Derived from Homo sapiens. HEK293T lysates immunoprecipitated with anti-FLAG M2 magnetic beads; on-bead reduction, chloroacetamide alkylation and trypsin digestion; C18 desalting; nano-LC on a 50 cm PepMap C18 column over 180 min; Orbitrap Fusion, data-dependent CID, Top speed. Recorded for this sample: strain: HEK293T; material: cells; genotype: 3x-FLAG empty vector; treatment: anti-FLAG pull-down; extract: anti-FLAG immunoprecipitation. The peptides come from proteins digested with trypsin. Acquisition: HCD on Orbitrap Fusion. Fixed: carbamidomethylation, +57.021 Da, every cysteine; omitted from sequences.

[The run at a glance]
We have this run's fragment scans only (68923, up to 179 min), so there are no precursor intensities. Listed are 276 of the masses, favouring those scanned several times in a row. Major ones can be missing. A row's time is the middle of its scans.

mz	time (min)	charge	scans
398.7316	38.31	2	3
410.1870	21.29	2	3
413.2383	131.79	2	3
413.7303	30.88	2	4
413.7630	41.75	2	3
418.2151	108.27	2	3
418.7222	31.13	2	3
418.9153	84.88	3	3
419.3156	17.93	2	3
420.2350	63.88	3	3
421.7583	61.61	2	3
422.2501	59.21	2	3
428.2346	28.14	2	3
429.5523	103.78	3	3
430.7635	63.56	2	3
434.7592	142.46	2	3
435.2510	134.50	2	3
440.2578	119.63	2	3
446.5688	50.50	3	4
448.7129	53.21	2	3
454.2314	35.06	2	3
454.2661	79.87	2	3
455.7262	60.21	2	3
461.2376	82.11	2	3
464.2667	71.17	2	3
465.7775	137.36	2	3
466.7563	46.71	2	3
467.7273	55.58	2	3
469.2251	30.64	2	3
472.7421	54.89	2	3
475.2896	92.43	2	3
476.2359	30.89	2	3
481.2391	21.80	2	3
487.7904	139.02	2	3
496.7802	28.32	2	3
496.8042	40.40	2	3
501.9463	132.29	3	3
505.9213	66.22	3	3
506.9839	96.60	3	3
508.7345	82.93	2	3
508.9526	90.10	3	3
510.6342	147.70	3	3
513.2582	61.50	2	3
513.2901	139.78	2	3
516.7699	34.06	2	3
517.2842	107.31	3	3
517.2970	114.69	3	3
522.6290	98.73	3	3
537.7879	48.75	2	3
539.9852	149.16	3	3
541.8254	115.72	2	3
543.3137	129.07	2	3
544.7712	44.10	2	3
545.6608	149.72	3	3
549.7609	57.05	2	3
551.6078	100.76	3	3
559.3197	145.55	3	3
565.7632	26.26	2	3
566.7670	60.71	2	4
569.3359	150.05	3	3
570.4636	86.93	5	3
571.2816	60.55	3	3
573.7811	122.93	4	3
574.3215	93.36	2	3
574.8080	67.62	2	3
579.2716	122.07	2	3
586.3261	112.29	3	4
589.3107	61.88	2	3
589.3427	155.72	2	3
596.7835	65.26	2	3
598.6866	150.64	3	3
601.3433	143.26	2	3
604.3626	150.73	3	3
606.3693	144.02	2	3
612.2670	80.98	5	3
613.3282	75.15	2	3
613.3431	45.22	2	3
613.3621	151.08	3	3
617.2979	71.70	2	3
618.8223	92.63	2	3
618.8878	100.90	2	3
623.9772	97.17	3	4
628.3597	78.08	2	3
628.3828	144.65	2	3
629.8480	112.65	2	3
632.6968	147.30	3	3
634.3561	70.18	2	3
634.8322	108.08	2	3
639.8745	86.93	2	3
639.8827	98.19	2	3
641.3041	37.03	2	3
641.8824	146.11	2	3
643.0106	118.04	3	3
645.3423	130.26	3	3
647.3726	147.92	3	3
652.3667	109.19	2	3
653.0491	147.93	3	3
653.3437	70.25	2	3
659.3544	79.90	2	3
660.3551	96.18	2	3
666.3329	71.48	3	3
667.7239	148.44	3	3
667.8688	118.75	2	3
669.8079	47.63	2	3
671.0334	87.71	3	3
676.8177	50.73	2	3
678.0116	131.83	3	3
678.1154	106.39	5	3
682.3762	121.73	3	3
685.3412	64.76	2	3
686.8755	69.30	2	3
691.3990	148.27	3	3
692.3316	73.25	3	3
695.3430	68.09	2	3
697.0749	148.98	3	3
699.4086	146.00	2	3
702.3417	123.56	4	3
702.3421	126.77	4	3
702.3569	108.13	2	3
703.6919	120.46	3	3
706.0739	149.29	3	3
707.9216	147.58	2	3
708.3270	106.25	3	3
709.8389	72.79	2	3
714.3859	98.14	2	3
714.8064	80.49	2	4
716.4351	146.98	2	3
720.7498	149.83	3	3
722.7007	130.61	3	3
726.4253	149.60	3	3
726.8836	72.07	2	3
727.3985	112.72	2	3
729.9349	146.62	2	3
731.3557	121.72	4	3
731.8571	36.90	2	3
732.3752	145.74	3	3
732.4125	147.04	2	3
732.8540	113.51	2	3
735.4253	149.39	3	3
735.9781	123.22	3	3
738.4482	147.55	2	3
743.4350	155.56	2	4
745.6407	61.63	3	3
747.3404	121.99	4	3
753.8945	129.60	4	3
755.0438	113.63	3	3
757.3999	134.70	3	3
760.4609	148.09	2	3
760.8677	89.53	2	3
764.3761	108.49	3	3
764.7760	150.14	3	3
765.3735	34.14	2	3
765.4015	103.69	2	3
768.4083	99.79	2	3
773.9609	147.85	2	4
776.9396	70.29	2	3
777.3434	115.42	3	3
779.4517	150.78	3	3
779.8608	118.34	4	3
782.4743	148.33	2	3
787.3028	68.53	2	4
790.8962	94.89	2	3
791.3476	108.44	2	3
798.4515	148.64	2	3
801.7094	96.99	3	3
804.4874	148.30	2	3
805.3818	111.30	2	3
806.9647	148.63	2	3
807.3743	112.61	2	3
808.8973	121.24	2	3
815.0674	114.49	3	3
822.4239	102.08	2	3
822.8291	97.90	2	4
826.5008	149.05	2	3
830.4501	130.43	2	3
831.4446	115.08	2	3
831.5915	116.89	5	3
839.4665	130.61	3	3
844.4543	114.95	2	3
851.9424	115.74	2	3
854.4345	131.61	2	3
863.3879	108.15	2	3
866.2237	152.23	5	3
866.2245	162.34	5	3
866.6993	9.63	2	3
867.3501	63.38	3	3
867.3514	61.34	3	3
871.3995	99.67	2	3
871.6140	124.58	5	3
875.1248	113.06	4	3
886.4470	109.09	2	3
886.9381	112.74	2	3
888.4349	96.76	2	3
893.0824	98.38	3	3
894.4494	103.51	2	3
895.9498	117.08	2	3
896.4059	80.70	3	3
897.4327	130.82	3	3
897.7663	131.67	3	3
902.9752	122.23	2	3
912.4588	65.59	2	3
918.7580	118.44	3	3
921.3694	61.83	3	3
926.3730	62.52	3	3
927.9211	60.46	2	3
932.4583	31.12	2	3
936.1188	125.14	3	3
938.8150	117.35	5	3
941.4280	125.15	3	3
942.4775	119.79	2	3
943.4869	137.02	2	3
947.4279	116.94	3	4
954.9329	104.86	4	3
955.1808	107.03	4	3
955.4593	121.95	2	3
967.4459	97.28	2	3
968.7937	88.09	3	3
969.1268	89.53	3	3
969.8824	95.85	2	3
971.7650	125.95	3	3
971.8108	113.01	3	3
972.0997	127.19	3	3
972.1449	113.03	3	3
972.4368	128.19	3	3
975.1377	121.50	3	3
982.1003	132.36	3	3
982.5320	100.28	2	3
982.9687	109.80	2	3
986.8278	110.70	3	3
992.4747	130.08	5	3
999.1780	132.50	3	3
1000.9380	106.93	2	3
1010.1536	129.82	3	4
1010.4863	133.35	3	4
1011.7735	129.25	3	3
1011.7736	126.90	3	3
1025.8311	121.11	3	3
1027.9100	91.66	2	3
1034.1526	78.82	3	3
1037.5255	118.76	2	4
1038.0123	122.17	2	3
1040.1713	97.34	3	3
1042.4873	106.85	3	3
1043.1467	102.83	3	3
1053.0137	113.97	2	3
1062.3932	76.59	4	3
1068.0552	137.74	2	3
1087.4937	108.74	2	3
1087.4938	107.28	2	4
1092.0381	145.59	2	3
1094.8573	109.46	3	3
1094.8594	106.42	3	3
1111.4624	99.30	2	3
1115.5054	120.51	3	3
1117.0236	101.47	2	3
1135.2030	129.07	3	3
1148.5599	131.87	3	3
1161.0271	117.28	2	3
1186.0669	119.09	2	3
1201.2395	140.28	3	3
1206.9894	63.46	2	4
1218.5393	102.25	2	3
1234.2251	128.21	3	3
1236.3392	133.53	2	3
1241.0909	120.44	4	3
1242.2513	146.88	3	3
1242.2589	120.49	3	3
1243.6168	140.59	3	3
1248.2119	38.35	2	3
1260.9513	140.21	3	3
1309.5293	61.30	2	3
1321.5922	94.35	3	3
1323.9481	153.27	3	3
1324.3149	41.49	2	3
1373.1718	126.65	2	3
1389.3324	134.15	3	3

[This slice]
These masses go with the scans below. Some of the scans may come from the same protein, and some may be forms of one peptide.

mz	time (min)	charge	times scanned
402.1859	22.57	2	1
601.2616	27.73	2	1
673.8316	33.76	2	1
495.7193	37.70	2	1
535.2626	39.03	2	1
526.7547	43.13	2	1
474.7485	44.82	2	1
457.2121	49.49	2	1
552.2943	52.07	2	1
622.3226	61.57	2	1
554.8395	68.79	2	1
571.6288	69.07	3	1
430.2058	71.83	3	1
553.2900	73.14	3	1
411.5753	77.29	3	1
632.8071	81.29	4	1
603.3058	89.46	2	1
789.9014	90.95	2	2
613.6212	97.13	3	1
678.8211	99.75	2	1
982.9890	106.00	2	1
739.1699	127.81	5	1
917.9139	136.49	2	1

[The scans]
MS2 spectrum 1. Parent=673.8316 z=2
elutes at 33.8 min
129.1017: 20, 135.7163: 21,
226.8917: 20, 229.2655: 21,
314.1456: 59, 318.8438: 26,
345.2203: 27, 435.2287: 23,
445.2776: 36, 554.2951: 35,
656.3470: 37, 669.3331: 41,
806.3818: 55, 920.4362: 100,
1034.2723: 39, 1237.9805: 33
Annotated peaks: 554.30 -> y4+, 669.33 -> y5+, 806.38 -> y6+, 920.44 -> y7+, 314.15 -> b4+
Candidate peptides: {"AGGQINHDLHER": "90%"}
Protein: Midasin (MDN1, Q9NU22)

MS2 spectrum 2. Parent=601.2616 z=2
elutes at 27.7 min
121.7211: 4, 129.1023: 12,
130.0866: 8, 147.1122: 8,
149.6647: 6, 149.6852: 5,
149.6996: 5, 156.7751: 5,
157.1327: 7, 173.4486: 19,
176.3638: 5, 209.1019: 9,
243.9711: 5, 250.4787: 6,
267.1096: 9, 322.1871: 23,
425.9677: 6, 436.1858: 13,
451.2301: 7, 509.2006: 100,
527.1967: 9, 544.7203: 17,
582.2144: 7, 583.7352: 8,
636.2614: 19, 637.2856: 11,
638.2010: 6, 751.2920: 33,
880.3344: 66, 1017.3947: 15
Annotated peaks: 147.11 -> y1+, 436.19 -> y3+, 636.26 -> y5+, 751.29 -> y6+, 880.33 -> y7+, 1017.39 -> y8+, 509.20 -> y8++, 544.72 -> y9++, 322.19 -> b3+, 451.23 -> b4+, 129.10 -> y1-H2O+, 130.09 -> y1-NH3+, 157.13 -> a2+, 209.10 -> int. AH, 267.11 -> int. HE
Candidate peptides: {"LAHEDAECEK": "99%"}
Protein: ATP-binding cassette sub-family F member 2 (ABCF2, Q9UG63)

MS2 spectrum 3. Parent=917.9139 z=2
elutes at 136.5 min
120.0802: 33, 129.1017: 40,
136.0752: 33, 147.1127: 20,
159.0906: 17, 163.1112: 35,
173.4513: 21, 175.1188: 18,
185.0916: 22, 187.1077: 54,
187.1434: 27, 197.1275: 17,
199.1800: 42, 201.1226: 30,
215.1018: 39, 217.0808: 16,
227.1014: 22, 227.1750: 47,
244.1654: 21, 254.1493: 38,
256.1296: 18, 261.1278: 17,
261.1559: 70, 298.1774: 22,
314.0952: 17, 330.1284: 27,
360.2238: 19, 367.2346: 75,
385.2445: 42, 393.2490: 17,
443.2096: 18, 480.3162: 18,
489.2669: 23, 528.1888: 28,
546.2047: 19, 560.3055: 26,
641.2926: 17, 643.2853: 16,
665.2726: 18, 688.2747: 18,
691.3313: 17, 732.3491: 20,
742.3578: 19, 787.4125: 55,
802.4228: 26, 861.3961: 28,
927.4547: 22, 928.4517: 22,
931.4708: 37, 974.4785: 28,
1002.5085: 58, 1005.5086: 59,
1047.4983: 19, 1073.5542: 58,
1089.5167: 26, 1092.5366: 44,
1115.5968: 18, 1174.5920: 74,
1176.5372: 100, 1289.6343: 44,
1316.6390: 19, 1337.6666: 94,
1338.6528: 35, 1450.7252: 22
Annotated peaks: 147.11 -> y1+, 261.16 -> y2+, 489.27 -> y4+, 732.35 -> y6+, 861.40 -> y7+, 974.48 -> y8+, 1176.54 -> y10+, 215.10 -> b2+, 330.13 -> b3+, 546.20 -> b5+, 129.10 -> y1-H2O+, 528.19 -> b5-H2O+, 187.11 -> a2+
Candidate peptides: {"DVDSEISDLENEVENK": "98%"}
Protein: Structural maintenance of chromosomes protein 6 (SMC6, Q96SB8)
Further peaks fit a co-eluting peptide: LLGTIYTAAEEIEAVGGK (2+), giving 227.18 -> b2+, 360.22 -> y4+, 385.24 -> b4+, 560.31 -> y6+, 931.47 -> y9+, 1002.51 -> y10+, 1073.55 -> y11+, 1174.59 -> y12+, 1337.67 -> y13+

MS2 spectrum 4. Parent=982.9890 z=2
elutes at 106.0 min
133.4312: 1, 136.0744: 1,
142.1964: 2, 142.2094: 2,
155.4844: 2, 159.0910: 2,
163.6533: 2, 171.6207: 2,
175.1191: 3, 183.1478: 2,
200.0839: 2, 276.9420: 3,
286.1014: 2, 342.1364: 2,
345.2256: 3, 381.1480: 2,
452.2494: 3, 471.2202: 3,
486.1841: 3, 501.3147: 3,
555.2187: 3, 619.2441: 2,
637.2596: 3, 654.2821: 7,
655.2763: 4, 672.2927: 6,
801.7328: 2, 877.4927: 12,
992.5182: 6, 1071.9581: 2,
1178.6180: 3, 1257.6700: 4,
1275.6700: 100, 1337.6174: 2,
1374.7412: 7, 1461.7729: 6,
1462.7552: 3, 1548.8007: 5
Annotated peaks: 175.12 -> y1+, 345.23 -> y3+, 501.31 -> y5+, 877.49 -> y8+, 992.52 -> y9+, 1178.62 -> y11+, 1275.67 -> y12+, 1374.74 -> y13+, 1461.77 -> y14+, 1548.80 -> y15+, 1257.67 -> y12-H2O+, 672.29 -> b8-H2O+
Candidate peptides: {"GSGSQSSVPSVDQFTGVGIR": "99%"}
Protein: Structural maintenance of chromosomes protein 3 (SMC3, Q9UQE7)

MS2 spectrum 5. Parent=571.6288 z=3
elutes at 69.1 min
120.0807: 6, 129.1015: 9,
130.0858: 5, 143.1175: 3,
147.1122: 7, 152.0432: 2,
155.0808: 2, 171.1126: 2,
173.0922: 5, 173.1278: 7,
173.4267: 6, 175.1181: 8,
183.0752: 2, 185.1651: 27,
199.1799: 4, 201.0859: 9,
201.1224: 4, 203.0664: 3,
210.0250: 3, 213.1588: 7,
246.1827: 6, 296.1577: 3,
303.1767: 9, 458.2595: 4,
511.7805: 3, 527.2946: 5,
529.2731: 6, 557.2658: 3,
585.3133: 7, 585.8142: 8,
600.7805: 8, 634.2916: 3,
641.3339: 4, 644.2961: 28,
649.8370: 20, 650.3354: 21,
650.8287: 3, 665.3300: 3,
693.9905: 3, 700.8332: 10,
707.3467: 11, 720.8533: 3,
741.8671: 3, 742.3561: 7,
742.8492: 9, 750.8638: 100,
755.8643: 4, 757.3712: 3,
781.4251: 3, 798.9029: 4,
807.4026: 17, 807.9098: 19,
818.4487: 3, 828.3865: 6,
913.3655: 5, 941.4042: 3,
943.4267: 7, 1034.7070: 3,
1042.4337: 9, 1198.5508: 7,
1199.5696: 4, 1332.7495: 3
Annotated peaks: 175.12 -> y1+, 303.18 -> y2+, 529.27 -> y4+, 511.78 -> y8++, 585.31 -> y9++, 649.84 -> y10++, 707.35 -> y11++, 750.86 -> y12++, 807.40 -> y13++, 213.16 -> b2+, 641.33 -> b11++, 781.43 -> y6-NH3+, 741.87 -> y12-H2O++, 742.36 -> y12-NH3++, 798.90 -> y13-NH3++, 185.17 -> a2+, 173.13 -> int. LS-CO, 201.12 -> int. LS, 203.07 -> int. SD, 120.08 -> imm F, 585.81 -> y9++ M+1, 650.34 -> y10++ M+1, 807.91 -> y13++ M+1
Candidate peptides: {"VLSDEFSHLRPEQR": "99%"}
Protein: Structural maintenance of chromosomes protein 3 (SMC3, Q9UQE7)

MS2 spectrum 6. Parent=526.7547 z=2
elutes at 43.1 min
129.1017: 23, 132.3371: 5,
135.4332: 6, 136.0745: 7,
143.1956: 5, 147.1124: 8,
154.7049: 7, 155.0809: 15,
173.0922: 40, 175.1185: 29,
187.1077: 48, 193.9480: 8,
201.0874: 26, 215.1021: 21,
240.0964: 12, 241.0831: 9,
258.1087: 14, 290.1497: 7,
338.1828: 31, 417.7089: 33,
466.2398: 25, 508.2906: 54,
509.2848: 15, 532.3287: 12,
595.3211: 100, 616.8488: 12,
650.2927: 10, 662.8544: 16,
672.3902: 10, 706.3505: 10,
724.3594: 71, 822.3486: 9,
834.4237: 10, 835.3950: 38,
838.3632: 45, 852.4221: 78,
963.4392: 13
Annotated peaks: 175.12 -> y1+, 338.18 -> y2+, 508.29 -> y4+, 595.32 -> y5+, 724.36 -> y6+, 852.42 -> y7+, 201.09 -> b2+, 706.35 -> y6-H2O+, 835.40 -> y7-NH3+, 417.71 -> y7-H2O++, 173.09 -> a2+, 240.10 -> int. EQ-H2O, 258.11 -> int. EQ, 136.07 -> imm Y
Candidate peptides: {"AEQESGLYR": "99%"}
Protein: Midasin (MDN1, Q9NU22)

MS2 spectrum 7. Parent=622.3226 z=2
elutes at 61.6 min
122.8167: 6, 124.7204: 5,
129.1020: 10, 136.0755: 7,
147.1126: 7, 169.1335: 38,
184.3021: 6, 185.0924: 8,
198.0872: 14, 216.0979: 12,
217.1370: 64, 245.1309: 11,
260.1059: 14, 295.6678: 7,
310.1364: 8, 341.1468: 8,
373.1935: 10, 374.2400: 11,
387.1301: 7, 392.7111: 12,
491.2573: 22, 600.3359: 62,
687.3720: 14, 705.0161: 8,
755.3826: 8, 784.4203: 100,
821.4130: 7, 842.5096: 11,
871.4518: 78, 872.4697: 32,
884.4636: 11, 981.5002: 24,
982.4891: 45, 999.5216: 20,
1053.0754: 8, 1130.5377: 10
Annotated peaks: 147.11 -> y1+, 374.24 -> y3+, 600.34 -> y5+, 687.37 -> y6+, 784.42 -> y7+, 392.71 -> y7++, 871.45 -> y8+, 999.52 -> y9+, 1130.54 -> y10+, 245.13 -> b2+, 373.19 -> b3+, 129.10 -> y1-H2O+, 981.50 -> y9-H2O+, 982.49 -> y9-NH3+, 491.26 -> y9-H2O++, 217.14 -> a2+, 185.09 -> int. SP, 198.09 -> int. QS-H2O, 216.10 -> int. QS, 260.11 -> int. MQ, 341.15 -> int. PEN
Candidate peptides: {"IMQSPSPENLK": "99%"}
Protein: Midasin (MDN1, Q9NU22)

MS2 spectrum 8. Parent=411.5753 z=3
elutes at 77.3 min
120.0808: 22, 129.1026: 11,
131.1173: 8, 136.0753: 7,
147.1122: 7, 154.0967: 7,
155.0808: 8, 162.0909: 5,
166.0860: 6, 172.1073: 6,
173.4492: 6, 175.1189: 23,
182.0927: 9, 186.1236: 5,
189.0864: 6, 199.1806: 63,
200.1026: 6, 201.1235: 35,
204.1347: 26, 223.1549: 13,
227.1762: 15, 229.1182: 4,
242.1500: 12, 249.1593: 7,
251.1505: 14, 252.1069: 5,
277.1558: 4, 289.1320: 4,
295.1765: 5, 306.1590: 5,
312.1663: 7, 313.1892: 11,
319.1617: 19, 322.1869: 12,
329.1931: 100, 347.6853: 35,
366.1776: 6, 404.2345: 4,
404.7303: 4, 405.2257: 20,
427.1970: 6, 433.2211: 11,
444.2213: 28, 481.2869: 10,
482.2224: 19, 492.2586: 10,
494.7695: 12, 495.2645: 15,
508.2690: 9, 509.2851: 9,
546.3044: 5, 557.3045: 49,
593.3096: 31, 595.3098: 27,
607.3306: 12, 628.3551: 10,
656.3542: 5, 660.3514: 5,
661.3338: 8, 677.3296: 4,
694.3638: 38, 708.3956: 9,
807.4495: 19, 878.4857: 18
Annotated peaks: 175.12 -> y1+, 329.19 -> y3+, 444.22 -> y4+, 557.30 -> y5+, 694.36 -> y6+, 347.69 -> y6++, 807.45 -> y7+, 878.49 -> y8+, 227.18 -> b2+, 312.17 -> y3-NH3+, 427.20 -> y4-NH3+, 494.77 -> y9-H2O++, 495.26 -> y9-NH3++, 199.18 -> a2+, 155.08 -> int. GP, 172.11 -> int. QA-CO, 200.10 -> int. QA, 201.12 -> int. ID-CO, 223.15 -> int. LH-CO, 229.12 -> int. ID, 242.15 -> int. LQ, 251.15 -> int. LH, 313.19 -> int. LQA, 322.19 -> int. ALH, 366.18 -> int. HID
Candidate peptides: {"LLQALHIDGPR": "99%"}
Protein: Midasin (MDN1, Q9NU22)

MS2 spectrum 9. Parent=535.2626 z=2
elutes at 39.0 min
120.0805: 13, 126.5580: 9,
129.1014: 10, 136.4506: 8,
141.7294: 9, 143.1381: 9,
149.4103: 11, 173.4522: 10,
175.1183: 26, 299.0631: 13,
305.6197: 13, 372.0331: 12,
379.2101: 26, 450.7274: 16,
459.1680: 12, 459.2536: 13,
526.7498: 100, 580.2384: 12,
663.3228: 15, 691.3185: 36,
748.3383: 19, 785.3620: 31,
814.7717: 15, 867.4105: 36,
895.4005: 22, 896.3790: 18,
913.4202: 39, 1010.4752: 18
Annotated peaks: 175.12 -> y1+, 379.21 -> y3+, 785.36 -> y7+, 913.42 -> y8+, 691.32 -> b6+, 748.34 -> b7+, 895.40 -> b8+, 663.32 -> a6+, 867.41 -> a8+, 526.75 -> prec-NH3++, 120.08 -> imm F
Candidate peptides: {"RQGYGEGFR": "99%"}
Protein: Small COPII coat GTPase SAR1A (SAR1A, Q9NR31) (or a close relative)

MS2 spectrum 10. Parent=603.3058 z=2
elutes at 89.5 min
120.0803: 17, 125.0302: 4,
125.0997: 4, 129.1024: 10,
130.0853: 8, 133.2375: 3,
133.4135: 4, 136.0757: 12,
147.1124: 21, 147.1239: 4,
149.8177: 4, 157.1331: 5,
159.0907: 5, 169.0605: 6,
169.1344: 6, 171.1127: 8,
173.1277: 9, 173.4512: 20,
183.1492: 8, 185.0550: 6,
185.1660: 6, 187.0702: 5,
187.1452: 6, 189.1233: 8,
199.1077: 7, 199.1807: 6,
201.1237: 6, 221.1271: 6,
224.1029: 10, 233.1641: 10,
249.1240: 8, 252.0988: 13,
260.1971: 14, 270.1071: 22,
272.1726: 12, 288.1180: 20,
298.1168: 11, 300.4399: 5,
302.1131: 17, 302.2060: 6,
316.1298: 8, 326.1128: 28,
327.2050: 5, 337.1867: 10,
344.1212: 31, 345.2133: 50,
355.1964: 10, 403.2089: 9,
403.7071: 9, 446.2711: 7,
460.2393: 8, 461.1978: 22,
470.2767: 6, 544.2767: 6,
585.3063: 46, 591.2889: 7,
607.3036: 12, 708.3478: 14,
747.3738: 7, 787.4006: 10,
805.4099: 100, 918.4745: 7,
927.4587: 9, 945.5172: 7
Annotated peaks: 147.11 -> y1+, 345.21 -> y3+, 460.24 -> y4+, 607.30 -> y5+, 708.35 -> y6+, 805.41 -> y7+, 403.21 -> y7++, 187.07 -> b2+, 288.12 -> b3+, 129.10 -> y1-H2O+, 130.09 -> y1-NH3+, 327.21 -> y3-H2O+, 787.40 -> y7-H2O+, 169.06 -> b2-H2O+, 270.11 -> b3-H2O+, 120.08 -> imm F
Candidate peptides: {"EGTLPTFDPTK": "99%"}
Protein: P antigen family member 5 (PAGE5, Q96GU1)

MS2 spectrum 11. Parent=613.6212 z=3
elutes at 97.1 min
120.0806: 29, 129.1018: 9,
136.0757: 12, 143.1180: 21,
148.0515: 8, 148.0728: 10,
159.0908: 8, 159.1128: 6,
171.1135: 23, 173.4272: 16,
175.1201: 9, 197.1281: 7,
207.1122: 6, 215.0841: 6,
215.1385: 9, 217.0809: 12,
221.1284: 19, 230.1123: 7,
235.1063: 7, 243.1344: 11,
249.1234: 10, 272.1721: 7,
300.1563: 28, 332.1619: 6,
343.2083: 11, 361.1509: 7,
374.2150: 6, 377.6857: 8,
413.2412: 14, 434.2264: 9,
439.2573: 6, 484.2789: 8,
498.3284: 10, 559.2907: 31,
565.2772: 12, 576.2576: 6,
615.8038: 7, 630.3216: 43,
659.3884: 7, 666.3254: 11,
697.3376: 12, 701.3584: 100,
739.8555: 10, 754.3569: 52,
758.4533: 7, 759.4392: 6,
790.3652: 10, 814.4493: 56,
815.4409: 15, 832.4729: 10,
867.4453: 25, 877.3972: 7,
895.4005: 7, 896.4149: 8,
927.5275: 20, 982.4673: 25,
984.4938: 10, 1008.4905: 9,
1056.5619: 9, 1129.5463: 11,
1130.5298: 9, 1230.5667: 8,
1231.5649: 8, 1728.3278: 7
Annotated peaks: 175.12 -> y1+, 374.22 -> y3+, 697.34 -> y6+, 754.36 -> y7+, 377.69 -> y7++, 867.45 -> y8+, 434.23 -> y8++, 982.47 -> y9+, 1129.55 -> y10+, 565.28 -> y10++, 1230.57 -> y11+, 615.80 -> y11++, 666.33 -> y12++, 739.86 -> y13++, 790.37 -> y14++, 361.15 -> b4+, 120.08 -> imm F, 1231.56 -> y11+ M+1
Candidate peptides: {"AGMTFTTFDLGGHEQAR": "99%"}
Protein: Small COPII coat GTPase SAR1A (SAR1A, Q9NR31)

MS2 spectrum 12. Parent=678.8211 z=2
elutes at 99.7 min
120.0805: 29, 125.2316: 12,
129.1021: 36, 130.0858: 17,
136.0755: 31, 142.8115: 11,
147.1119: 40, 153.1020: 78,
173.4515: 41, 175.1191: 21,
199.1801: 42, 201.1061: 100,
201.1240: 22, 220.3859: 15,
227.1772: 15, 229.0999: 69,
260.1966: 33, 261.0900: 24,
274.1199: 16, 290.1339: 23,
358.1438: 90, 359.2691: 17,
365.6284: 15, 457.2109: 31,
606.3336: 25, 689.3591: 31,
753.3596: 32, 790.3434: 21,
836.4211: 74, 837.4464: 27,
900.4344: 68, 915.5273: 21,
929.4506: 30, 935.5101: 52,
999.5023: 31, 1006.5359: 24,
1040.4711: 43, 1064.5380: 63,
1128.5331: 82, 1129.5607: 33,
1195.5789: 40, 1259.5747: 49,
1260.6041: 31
Annotated peaks: 147.11 -> y1+, 260.20 -> y2+, 359.27 -> y3+, 606.33 -> y5+, 753.36 -> y6+, 900.43 -> y7+, 999.50 -> y8+, 1128.53 -> y9+, 1259.57 -> y10+, 229.10 -> b2+, 358.14 -> b3+, 457.21 -> b4+, 129.10 -> y1-H2O+, 130.09 -> y1-NH3+, 1064.54 -> y9-CH4SO+, 1195.58 -> y10-CH4SO+, 201.11 -> a2+, 261.09 -> int. ME, 120.08 -> imm F
Candidate peptides: {"PMEVFM[Oxidation]CSVLK": "99%"}
Protein: Small COPII coat GTPase SAR1A (SAR1A, Q9NR31)

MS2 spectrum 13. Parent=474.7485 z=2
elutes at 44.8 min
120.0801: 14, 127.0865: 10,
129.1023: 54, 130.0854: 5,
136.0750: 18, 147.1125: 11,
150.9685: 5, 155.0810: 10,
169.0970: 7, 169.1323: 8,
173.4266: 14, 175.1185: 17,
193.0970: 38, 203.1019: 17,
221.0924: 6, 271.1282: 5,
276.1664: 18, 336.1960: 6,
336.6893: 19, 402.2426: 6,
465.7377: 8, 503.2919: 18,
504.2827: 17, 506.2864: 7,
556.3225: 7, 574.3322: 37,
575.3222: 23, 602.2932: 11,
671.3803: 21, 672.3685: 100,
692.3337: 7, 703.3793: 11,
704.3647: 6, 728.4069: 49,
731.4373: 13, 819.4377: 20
Annotated peaks: 175.12 -> y1+, 402.24 -> y3+, 503.29 -> y4+, 574.33 -> y5+, 671.38 -> y6+, 336.20 -> y6++, 728.41 -> y7+, 221.09 -> b2+, 556.32 -> y5-H2O+, 193.10 -> a2+, 465.74 -> prec-H2O++, 136.08 -> imm Y
Candidate peptides: {"GYGPATQVR": "99%"}
Protein: Host cell factor 1 (HCFC1, P51610) (or a close relative)

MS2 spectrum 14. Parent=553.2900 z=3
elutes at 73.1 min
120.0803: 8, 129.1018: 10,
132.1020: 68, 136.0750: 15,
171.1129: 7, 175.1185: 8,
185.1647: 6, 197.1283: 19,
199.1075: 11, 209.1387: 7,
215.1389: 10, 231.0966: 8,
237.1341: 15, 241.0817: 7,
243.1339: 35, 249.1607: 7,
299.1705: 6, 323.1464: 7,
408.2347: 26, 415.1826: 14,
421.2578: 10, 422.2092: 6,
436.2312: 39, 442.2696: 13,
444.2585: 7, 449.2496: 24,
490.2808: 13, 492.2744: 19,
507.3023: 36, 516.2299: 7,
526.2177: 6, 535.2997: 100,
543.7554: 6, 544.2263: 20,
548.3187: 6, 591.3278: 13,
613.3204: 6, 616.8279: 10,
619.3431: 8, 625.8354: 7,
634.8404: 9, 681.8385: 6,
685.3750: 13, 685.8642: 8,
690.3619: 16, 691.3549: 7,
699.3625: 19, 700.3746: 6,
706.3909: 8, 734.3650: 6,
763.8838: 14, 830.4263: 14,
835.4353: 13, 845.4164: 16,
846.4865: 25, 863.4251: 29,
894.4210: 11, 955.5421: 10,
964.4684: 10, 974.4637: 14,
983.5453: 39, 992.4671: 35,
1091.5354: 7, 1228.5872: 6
Annotated peaks: 132.10 -> y1+, 171.11 -> b2+, 299.17 -> b3+, 436.23 -> b4+, 535.30 -> b5+, 846.49 -> b8+, 983.55 -> b9+, 492.27 -> b9++, 591.33 -> b11++, 634.84 -> b12++, 699.36 -> b13++, 763.88 -> b14++, 243.13 -> y2-H2O+, 625.84 -> b12-H2O++, 690.36 -> b13-H2O++, 408.23 -> a4+, 507.30 -> a5+, 955.54 -> a9+, 197.13 -> int. VP, 199.11 -> int. PT, 209.14 -> int. HV-CO, 215.14 -> int. TL, 237.13 -> int. HV, 323.15 -> int. GQH, 415.18 -> int. PTSE, 449.25 -> int. PTLH, 544.23 -> int. PTSEE
Candidate peptides: {"LGQHVPTLHPTSEEL": "99%"}
Protein: Small COPII coat GTPase SAR1A (SAR1A, Q9NR31) (or a close relative)

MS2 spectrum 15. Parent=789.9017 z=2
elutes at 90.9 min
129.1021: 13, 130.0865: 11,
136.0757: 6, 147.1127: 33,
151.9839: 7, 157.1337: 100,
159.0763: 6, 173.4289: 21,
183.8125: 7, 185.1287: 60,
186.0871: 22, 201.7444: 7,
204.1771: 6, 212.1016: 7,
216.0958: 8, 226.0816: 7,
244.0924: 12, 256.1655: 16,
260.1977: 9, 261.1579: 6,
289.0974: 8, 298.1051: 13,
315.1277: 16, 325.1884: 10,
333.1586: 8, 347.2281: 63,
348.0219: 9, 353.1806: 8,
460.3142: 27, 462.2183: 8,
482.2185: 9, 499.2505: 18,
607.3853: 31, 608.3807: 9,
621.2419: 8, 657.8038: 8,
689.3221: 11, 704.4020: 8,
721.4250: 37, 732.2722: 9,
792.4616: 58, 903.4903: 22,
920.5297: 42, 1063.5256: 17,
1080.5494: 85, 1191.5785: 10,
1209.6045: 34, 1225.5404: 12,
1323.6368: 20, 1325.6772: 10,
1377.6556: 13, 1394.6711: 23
Annotated peaks: 147.11 -> y1+, 260.20 -> y2+, 347.23 -> y3+, 460.31 -> y4+, 607.39 -> y5+, 721.43 -> y6+, 792.46 -> y7+, 920.53 -> y8+, 1080.55 -> y9+, 1209.60 -> y10+, 1323.64 -> y11+, 1394.67 -> y12+, 185.13 -> b2+, 256.17 -> b3+, 499.25 -> b5+, 129.10 -> y1-H2O+, 130.09 -> y1-NH3+, 704.40 -> y6-NH3+, 903.49 -> y8-NH3+, 1063.53 -> y9-NH3+, 1191.58 -> y10-H2O+, 1377.66 -> y12-NH3+, 689.32 -> y12-NH3++, 353.18 -> b4-NH3+, 482.22 -> b5-NH3+, 157.13 -> a2+, 186.09 -> int. AN, 216.10 -> int. NE-CO, 226.08 -> int. NE-H2O, 244.09 -> int. NE, 261.16 -> int. FI, 289.10 -> int. CQ, 315.13 -> int. ANE, 333.16 -> int. ANF
Candidate peptides: {"AIANECQANFISIK": "99%"}
Protein: Transitional endoplasmic reticulum ATPase (VCP, P55072)

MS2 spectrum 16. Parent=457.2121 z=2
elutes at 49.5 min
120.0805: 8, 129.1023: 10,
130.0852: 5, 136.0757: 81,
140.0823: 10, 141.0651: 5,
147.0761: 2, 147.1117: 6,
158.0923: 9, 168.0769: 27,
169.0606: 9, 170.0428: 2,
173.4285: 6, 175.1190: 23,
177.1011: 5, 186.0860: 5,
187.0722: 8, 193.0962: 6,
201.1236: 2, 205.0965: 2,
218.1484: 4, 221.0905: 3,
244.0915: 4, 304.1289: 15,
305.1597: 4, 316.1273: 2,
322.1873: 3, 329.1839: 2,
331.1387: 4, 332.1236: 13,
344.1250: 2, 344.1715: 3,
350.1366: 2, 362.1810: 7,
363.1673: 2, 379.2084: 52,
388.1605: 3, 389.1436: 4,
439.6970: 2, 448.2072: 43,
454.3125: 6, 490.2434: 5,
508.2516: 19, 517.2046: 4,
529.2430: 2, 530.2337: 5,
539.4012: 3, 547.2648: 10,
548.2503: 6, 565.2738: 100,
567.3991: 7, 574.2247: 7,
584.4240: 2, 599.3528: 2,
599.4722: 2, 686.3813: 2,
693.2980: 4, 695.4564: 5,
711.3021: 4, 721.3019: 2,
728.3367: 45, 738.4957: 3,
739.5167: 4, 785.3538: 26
Relative to scan 9, the neutral mass is about 156.10 Da lighter. The peaks in common include that scan's y1+, y3+ and y7+.
Annotated peaks: 175.12 -> y1+, 322.19 -> y2+, 379.21 -> y3+, 508.25 -> y4+, 565.27 -> y5+, 728.34 -> y6+, 785.35 -> y7+, 186.09 -> b2+, 305.16 -> y2-NH3+, 362.18 -> y3-NH3+, 490.24 -> y4-H2O+, 547.26 -> y5-H2O+, 548.25 -> y5-NH3+, 168.08 -> b2-H2O+, 169.06 -> b2-NH3+, 331.14 -> b3-H2O+, 332.12 -> b3-NH3+, 388.16 -> b4-H2O+, 389.14 -> b4-NH3+, 517.20 -> b5-H2O+, 574.22 -> b6-H2O+, 158.09 -> a2+, 448.21 -> prec-H2O++, 177.10 -> int. GF-CO, 187.07 -> int. GE, 193.10 -> int. GY-CO, 205.10 -> int. GF, 221.09 -> int. GY, 244.09 -> int. GEG, 350.14 -> int. YGE, 120.08 -> imm F, 136.08 -> imm Y
Candidate peptides: {"QGYGEGFR": "99%"}
Protein: Small COPII coat GTPase SAR1A (SAR1A, Q9NR31) (or a close relative)

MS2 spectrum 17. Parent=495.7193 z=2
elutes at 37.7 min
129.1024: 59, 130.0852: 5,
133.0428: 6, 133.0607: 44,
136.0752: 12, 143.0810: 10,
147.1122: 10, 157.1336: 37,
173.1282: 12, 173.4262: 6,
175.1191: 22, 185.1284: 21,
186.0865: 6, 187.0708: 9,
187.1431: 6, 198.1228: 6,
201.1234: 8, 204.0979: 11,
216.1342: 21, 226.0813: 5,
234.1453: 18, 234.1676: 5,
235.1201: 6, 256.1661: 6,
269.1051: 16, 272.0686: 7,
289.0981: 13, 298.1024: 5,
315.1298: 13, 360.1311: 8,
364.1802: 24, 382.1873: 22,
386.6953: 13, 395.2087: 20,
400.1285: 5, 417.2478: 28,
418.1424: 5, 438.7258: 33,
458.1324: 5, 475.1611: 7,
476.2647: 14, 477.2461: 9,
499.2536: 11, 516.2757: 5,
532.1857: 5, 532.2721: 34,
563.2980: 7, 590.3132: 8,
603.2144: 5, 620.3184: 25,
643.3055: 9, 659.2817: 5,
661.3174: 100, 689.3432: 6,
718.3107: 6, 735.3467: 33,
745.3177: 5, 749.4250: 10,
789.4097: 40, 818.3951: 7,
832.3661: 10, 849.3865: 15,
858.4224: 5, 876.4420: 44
Compared with scan 15, this peptide measures about 588.36 Da lighter. The peaks in common include scan 15's b2+, b3+ and b5+. Shifted by that mass: that scan's y6+ to 133.06 (y1+ here), y7+ to 204.10 (y2+ here).
Annotated peaks: 133.06 -> y1+, 204.10 -> y2+, 185.13 -> b2+, 256.17 -> b3+, 499.25 -> b5+, 659.28 -> b6+, 186.09 -> y2-H2O+, 187.07 -> y2-NH3+, 315.13 -> y3-NH3+, 475.16 -> y4-NH3+, 603.21 -> y5-H2O+, 157.13 -> a2+, 133.04 -> imm C(cam)
Candidate peptides: {"AIANECQAN": "99%"}
Protein: Transitional endoplasmic reticulum ATPase (VCP, P55072)

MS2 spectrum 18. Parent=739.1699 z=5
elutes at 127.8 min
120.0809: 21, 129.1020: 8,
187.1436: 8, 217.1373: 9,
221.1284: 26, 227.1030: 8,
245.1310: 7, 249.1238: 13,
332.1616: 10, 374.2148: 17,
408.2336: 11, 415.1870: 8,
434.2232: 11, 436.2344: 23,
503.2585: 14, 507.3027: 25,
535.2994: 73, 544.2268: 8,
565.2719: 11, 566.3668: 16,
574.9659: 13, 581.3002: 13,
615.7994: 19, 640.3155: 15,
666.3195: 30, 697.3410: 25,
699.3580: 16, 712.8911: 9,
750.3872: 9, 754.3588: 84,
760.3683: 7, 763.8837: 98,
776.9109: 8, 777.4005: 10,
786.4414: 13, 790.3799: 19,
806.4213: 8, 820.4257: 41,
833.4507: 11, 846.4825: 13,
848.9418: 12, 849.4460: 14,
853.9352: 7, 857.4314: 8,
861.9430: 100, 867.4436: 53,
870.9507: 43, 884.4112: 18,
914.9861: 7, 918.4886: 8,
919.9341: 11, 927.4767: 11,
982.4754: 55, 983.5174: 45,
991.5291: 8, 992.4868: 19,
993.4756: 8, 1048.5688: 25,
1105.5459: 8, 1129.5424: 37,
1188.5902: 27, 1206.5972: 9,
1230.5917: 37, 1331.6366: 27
Relative to scan 11, this peptide measures about 1852.97 Da heavier. Shared peaks include that scan's y8++, y9+, y10+, y10++, y11+, y11++, y12++ and y14++.
Annotated peaks: 374.21 -> y3+, 503.26 -> y4+, 640.32 -> y5+, 697.34 -> y6+, 754.36 -> y7+, 867.44 -> y8+, 434.22 -> y8++, 982.48 -> y9+, 1129.54 -> y10+, 565.27 -> y10++, 1230.59 -> y11+, 615.80 -> y11++, 1331.64 -> y12+, 666.32 -> y12++, 790.38 -> y14++, 884.41 -> y16++, 919.93 -> y17++, 436.23 -> b4+, 535.30 -> b5+, 846.48 -> b8+, 699.36 -> b13++, 763.88 -> b14++, 820.43 -> b15++, 870.95 -> b16++, 991.53 -> b19++, 849.45 -> y8-H2O+, 861.94 -> b16-H2O++, 918.49 -> b17-H2O++, 408.23 -> a4+, 507.30 -> a5+, 221.13 -> int. TF-CO, 249.12 -> int. TF, 544.23 -> int. PTSEE, 120.08 -> imm F
Candidate peptides: {"LGQHVPTLHPTSEELTIAGMTFTTFDLGGHEQAR": "99%"}
Protein: Small COPII coat GTPase SAR1A (SAR1A, Q9NR31)

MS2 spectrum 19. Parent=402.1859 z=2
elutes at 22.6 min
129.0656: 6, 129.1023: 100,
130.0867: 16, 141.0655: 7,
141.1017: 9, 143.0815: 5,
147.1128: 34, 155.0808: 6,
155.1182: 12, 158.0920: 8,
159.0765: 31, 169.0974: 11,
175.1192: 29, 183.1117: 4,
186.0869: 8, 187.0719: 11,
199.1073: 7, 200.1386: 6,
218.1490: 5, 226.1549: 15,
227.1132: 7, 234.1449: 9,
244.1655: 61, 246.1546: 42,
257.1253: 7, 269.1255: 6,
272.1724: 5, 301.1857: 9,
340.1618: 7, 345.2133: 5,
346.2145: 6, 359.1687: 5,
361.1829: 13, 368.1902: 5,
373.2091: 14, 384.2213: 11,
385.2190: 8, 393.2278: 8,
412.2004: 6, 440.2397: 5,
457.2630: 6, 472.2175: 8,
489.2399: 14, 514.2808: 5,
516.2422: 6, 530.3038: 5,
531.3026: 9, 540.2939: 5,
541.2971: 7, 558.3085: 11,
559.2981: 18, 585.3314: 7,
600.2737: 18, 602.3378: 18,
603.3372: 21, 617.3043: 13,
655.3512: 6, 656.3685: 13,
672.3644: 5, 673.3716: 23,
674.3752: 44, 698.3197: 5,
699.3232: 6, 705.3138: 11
Annotated peaks: 175.12 -> y1+, 246.15 -> y2+, 361.18 -> y3+, 489.24 -> y4+, 617.30 -> y5+, 187.07 -> b2+, 158.09 -> y1-NH3+, 472.22 -> y4-NH3+, 600.27 -> y5-NH3+, 159.08 -> a2+
Candidate peptides: {"DAQQDAR": "98%"}
Protein: Structural maintenance of chromosomes protein 3 (SMC3, Q9UQE7)

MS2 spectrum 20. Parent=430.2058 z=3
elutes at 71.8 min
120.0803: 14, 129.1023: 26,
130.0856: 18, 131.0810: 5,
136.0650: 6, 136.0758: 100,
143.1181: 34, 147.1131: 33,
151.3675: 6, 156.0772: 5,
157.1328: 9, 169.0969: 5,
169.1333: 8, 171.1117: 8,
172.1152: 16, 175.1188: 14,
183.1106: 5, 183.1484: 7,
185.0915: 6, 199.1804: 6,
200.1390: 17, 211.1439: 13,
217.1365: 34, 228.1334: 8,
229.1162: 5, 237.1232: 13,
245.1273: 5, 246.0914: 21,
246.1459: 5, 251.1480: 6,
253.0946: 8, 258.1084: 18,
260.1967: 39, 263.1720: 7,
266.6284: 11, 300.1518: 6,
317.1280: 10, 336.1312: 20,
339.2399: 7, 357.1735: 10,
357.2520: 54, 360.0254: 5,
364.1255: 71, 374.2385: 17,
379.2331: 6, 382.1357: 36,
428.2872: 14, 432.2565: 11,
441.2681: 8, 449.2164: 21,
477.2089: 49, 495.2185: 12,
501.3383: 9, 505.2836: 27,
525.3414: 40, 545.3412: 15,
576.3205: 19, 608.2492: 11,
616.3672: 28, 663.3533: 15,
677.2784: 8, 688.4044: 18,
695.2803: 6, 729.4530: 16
Annotated peaks: 147.11 -> y1+, 260.20 -> y2+, 374.24 -> y3+, 505.28 -> y4+, 576.32 -> y5+, 663.35 -> y6+, 382.14 -> b3+, 495.22 -> b4+, 129.10 -> y1-H2O+, 130.09 -> y1-NH3+, 364.13 -> b3-H2O+, 477.21 -> b4-H2O+, 608.25 -> b5-H2O+, 695.28 -> b6-H2O+, 317.13 -> int. AMN
Candidate peptides: {"EDHLMSAMNIK": "99%"}
Protein: Polyhomeotic-like protein 2 (PHC2, Q8IXK0) (or a close relative)

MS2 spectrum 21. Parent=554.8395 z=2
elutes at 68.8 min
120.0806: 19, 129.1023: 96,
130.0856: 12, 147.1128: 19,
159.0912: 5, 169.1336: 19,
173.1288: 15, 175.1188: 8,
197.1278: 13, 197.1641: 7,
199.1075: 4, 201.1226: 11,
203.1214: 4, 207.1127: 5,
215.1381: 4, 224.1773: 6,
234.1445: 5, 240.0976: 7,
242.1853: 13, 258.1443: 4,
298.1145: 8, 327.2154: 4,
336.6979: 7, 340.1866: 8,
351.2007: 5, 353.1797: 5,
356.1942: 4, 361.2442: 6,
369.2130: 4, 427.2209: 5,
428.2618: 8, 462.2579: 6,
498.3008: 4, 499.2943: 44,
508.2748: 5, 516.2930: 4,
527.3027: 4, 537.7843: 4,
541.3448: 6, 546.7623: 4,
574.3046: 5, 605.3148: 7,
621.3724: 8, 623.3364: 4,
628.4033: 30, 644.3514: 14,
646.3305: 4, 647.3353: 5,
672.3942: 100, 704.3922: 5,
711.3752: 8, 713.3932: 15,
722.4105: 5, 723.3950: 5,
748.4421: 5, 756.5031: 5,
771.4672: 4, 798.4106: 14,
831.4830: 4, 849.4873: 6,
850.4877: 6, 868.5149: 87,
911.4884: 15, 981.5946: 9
Annotated peaks: 147.11 -> y1+, 361.24 -> y3+, 628.40 -> y6+, 756.50 -> y7+, 240.10 -> b2+, 353.18 -> b3+, 748.44 -> b7+, 849.49 -> b8+, 129.10 -> y1-H2O+, 130.09 -> y1-NH3+, 831.48 -> b8-H2O+, 850.49 -> b8+ M+1
Candidate peptides: {"[Gln->pyro-Glu]-QQIKPAVTIK": "90%"}
Protein: COMM domain-containing protein 2 (COMMD2, Q86X83)
Further peaks fit a co-eluting peptide: KLPVPLESVK (2+), giving 242.19 -> b2+, 462.26 -> y4+, 672.39 -> y6+, 868.51 -> y8+, 981.59 -> y9+

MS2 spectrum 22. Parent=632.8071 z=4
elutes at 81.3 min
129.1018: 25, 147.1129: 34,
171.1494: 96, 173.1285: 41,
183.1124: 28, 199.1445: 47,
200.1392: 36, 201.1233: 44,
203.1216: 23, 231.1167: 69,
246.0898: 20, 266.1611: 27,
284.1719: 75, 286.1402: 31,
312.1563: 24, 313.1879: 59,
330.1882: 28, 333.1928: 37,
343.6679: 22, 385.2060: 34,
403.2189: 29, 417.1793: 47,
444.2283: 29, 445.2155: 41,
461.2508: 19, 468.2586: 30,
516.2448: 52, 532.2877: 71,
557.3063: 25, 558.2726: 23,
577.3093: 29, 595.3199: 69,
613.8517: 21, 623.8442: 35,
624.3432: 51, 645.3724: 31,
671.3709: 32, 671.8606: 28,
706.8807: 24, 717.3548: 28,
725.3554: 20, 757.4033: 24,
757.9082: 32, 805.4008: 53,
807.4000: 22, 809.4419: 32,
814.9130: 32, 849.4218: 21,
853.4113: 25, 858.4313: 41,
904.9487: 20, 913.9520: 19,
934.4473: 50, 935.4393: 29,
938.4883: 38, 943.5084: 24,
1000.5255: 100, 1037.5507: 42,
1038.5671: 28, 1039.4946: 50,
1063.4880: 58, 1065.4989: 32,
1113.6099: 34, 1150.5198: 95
Annotated peaks: 147.11 -> y1+, 284.17 -> y2+, 595.32 -> y5+, 943.51 -> y8+, 1000.53 -> y9+, 1113.61 -> y10+, 557.31 -> y10++, 613.85 -> y11++, 671.37 -> y12++, 706.88 -> y13++, 757.40 -> y14++, 814.91 -> y15++, 858.43 -> y16++, 913.95 -> y17++, 199.14 -> b2+, 313.19 -> b3+, 129.10 -> y1-H2O+, 266.16 -> y2-H2O+, 577.31 -> y5-H2O+, 849.42 -> y16-H2O++, 904.95 -> y17-H2O++, 171.15 -> a2+, 312.16 -> int. PVD, 757.91 -> y14++ M+1
Candidate peptides: {"VVNM[Oxidation]NQQ[Ammonia-loss]SDTADLLGGYKPVDHK": "50%", "VVNM[Oxidation]N[Ammonia-loss]QQSDTADLLGGYKPVDHK": "15%", "VVNM[Oxidation]NQ[Ammonia-loss]QSDTADLLGGYKPVDHK": "5%"}
Localization is not certain.
Protein: Midasin (MDN1, Q9NU22), if the peptide is right

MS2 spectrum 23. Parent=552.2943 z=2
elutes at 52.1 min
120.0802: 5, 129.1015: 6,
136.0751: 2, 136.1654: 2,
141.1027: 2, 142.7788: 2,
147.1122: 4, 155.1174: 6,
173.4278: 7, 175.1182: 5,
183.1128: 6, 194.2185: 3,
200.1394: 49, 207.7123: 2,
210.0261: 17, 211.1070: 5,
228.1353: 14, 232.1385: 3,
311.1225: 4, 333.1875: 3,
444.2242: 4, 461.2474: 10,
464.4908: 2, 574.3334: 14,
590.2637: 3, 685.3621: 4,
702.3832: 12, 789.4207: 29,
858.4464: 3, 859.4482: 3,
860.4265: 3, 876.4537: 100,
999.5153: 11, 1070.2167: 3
Annotated peaks: 175.12 -> y1+, 232.14 -> y2+, 333.19 -> y3+, 461.25 -> y4+, 574.33 -> y5+, 702.38 -> y6+, 789.42 -> y7+, 876.45 -> y8+, 228.14 -> b2+, 444.22 -> y4-NH3+, 685.36 -> y6-NH3+, 858.45 -> y8-H2O+, 211.11 -> b2-NH3+, 200.14 -> a2+, 859.45 -> y8-H2O+ M+1
Candidate peptides: {"NLSSQLQTGR": "99%"}
Protein: Midasin (MDN1, Q9NU22)

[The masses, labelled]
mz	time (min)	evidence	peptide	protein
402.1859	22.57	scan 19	DAQQDAR	SMC3
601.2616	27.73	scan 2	LAHEDAECEK	ABCF2
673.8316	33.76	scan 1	AGGQINHDLHER	MDN1
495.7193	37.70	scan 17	AIANECQAN	VCP
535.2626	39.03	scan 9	RQGYGEGFR	SAR1A (or a close relative)
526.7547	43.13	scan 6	AEQESGLYR	MDN1
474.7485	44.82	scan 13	GYGPATQVR	HCFC1 (or a close relative)
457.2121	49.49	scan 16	QGYGEGFR	SAR1A (or a close relative)
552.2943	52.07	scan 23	NLSSQLQTGR	MDN1
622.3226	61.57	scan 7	IMQSPSPENLK	MDN1
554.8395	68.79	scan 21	[Gln->pyro-Glu]-QQIKPAVTIK	COMMD2
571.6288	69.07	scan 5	VLSDEFSHLRPEQR	SMC3
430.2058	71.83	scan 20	EDHLMSAMNIK	PHC2 (or a close relative)
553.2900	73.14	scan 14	LGQHVPTLHPTSEEL	SAR1A (or a close relative)
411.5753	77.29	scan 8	LLQALHIDGPR	MDN1
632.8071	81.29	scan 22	VVNM[Oxidation]NQQ[Ammonia-loss]SDTADLLGGYKPVDHK (only a guess)	MDN1, if the peptide is right
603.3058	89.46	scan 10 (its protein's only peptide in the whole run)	EGTLPTFDPTK	PAGE5 (rests on one peptide)
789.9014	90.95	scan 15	AIANECQANFISIK	VCP
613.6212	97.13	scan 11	AGMTFTTFDLGGHEQAR	SAR1A
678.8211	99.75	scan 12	PMEVFM[Oxidation]CSVLK	SAR1A
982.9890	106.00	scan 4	GSGSQSSVPSVDQFTGVGIR	SMC3
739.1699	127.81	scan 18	LGQHVPTLHPTSEELTIAGMTFTTFDLGGHEQAR	SAR1A
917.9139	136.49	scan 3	DVDSEISDLENEVENK	SMC6

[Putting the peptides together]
- Scans 1, 6, 7, 8 and 23: 5 peptides of Midasin (MDN1, Q9NU22). These scans cover residues 82-93, 2489-2499, 3269-3278, 3350-3360 and 3546-3554 of its 5596 residues. Scan 22 may belong here too.
- Scans 4, 5 and 19: 3 peptides of Structural maintenance of chromosomes protein 3 (SMC3, Q9UQE7). These scans cover residues 48-61, 258-264 and 1080-1099 of its 1217 residues.
- Scans 9, 11, 12, 14, 16 and 18: 6 peptides of Small COPII coat GTPase SAR1A (SAR1A, Q9NR31). These scans cover residues 50-83 and 172-191 of its 198 residues. 3 of the peptides could also come from a close relative.
- Scans 15 and 17: 2 peptides of Transitional endoplasmic reticulum ATPase (VCP, P55072). These scans cover residues 530-543 of its 806 residues.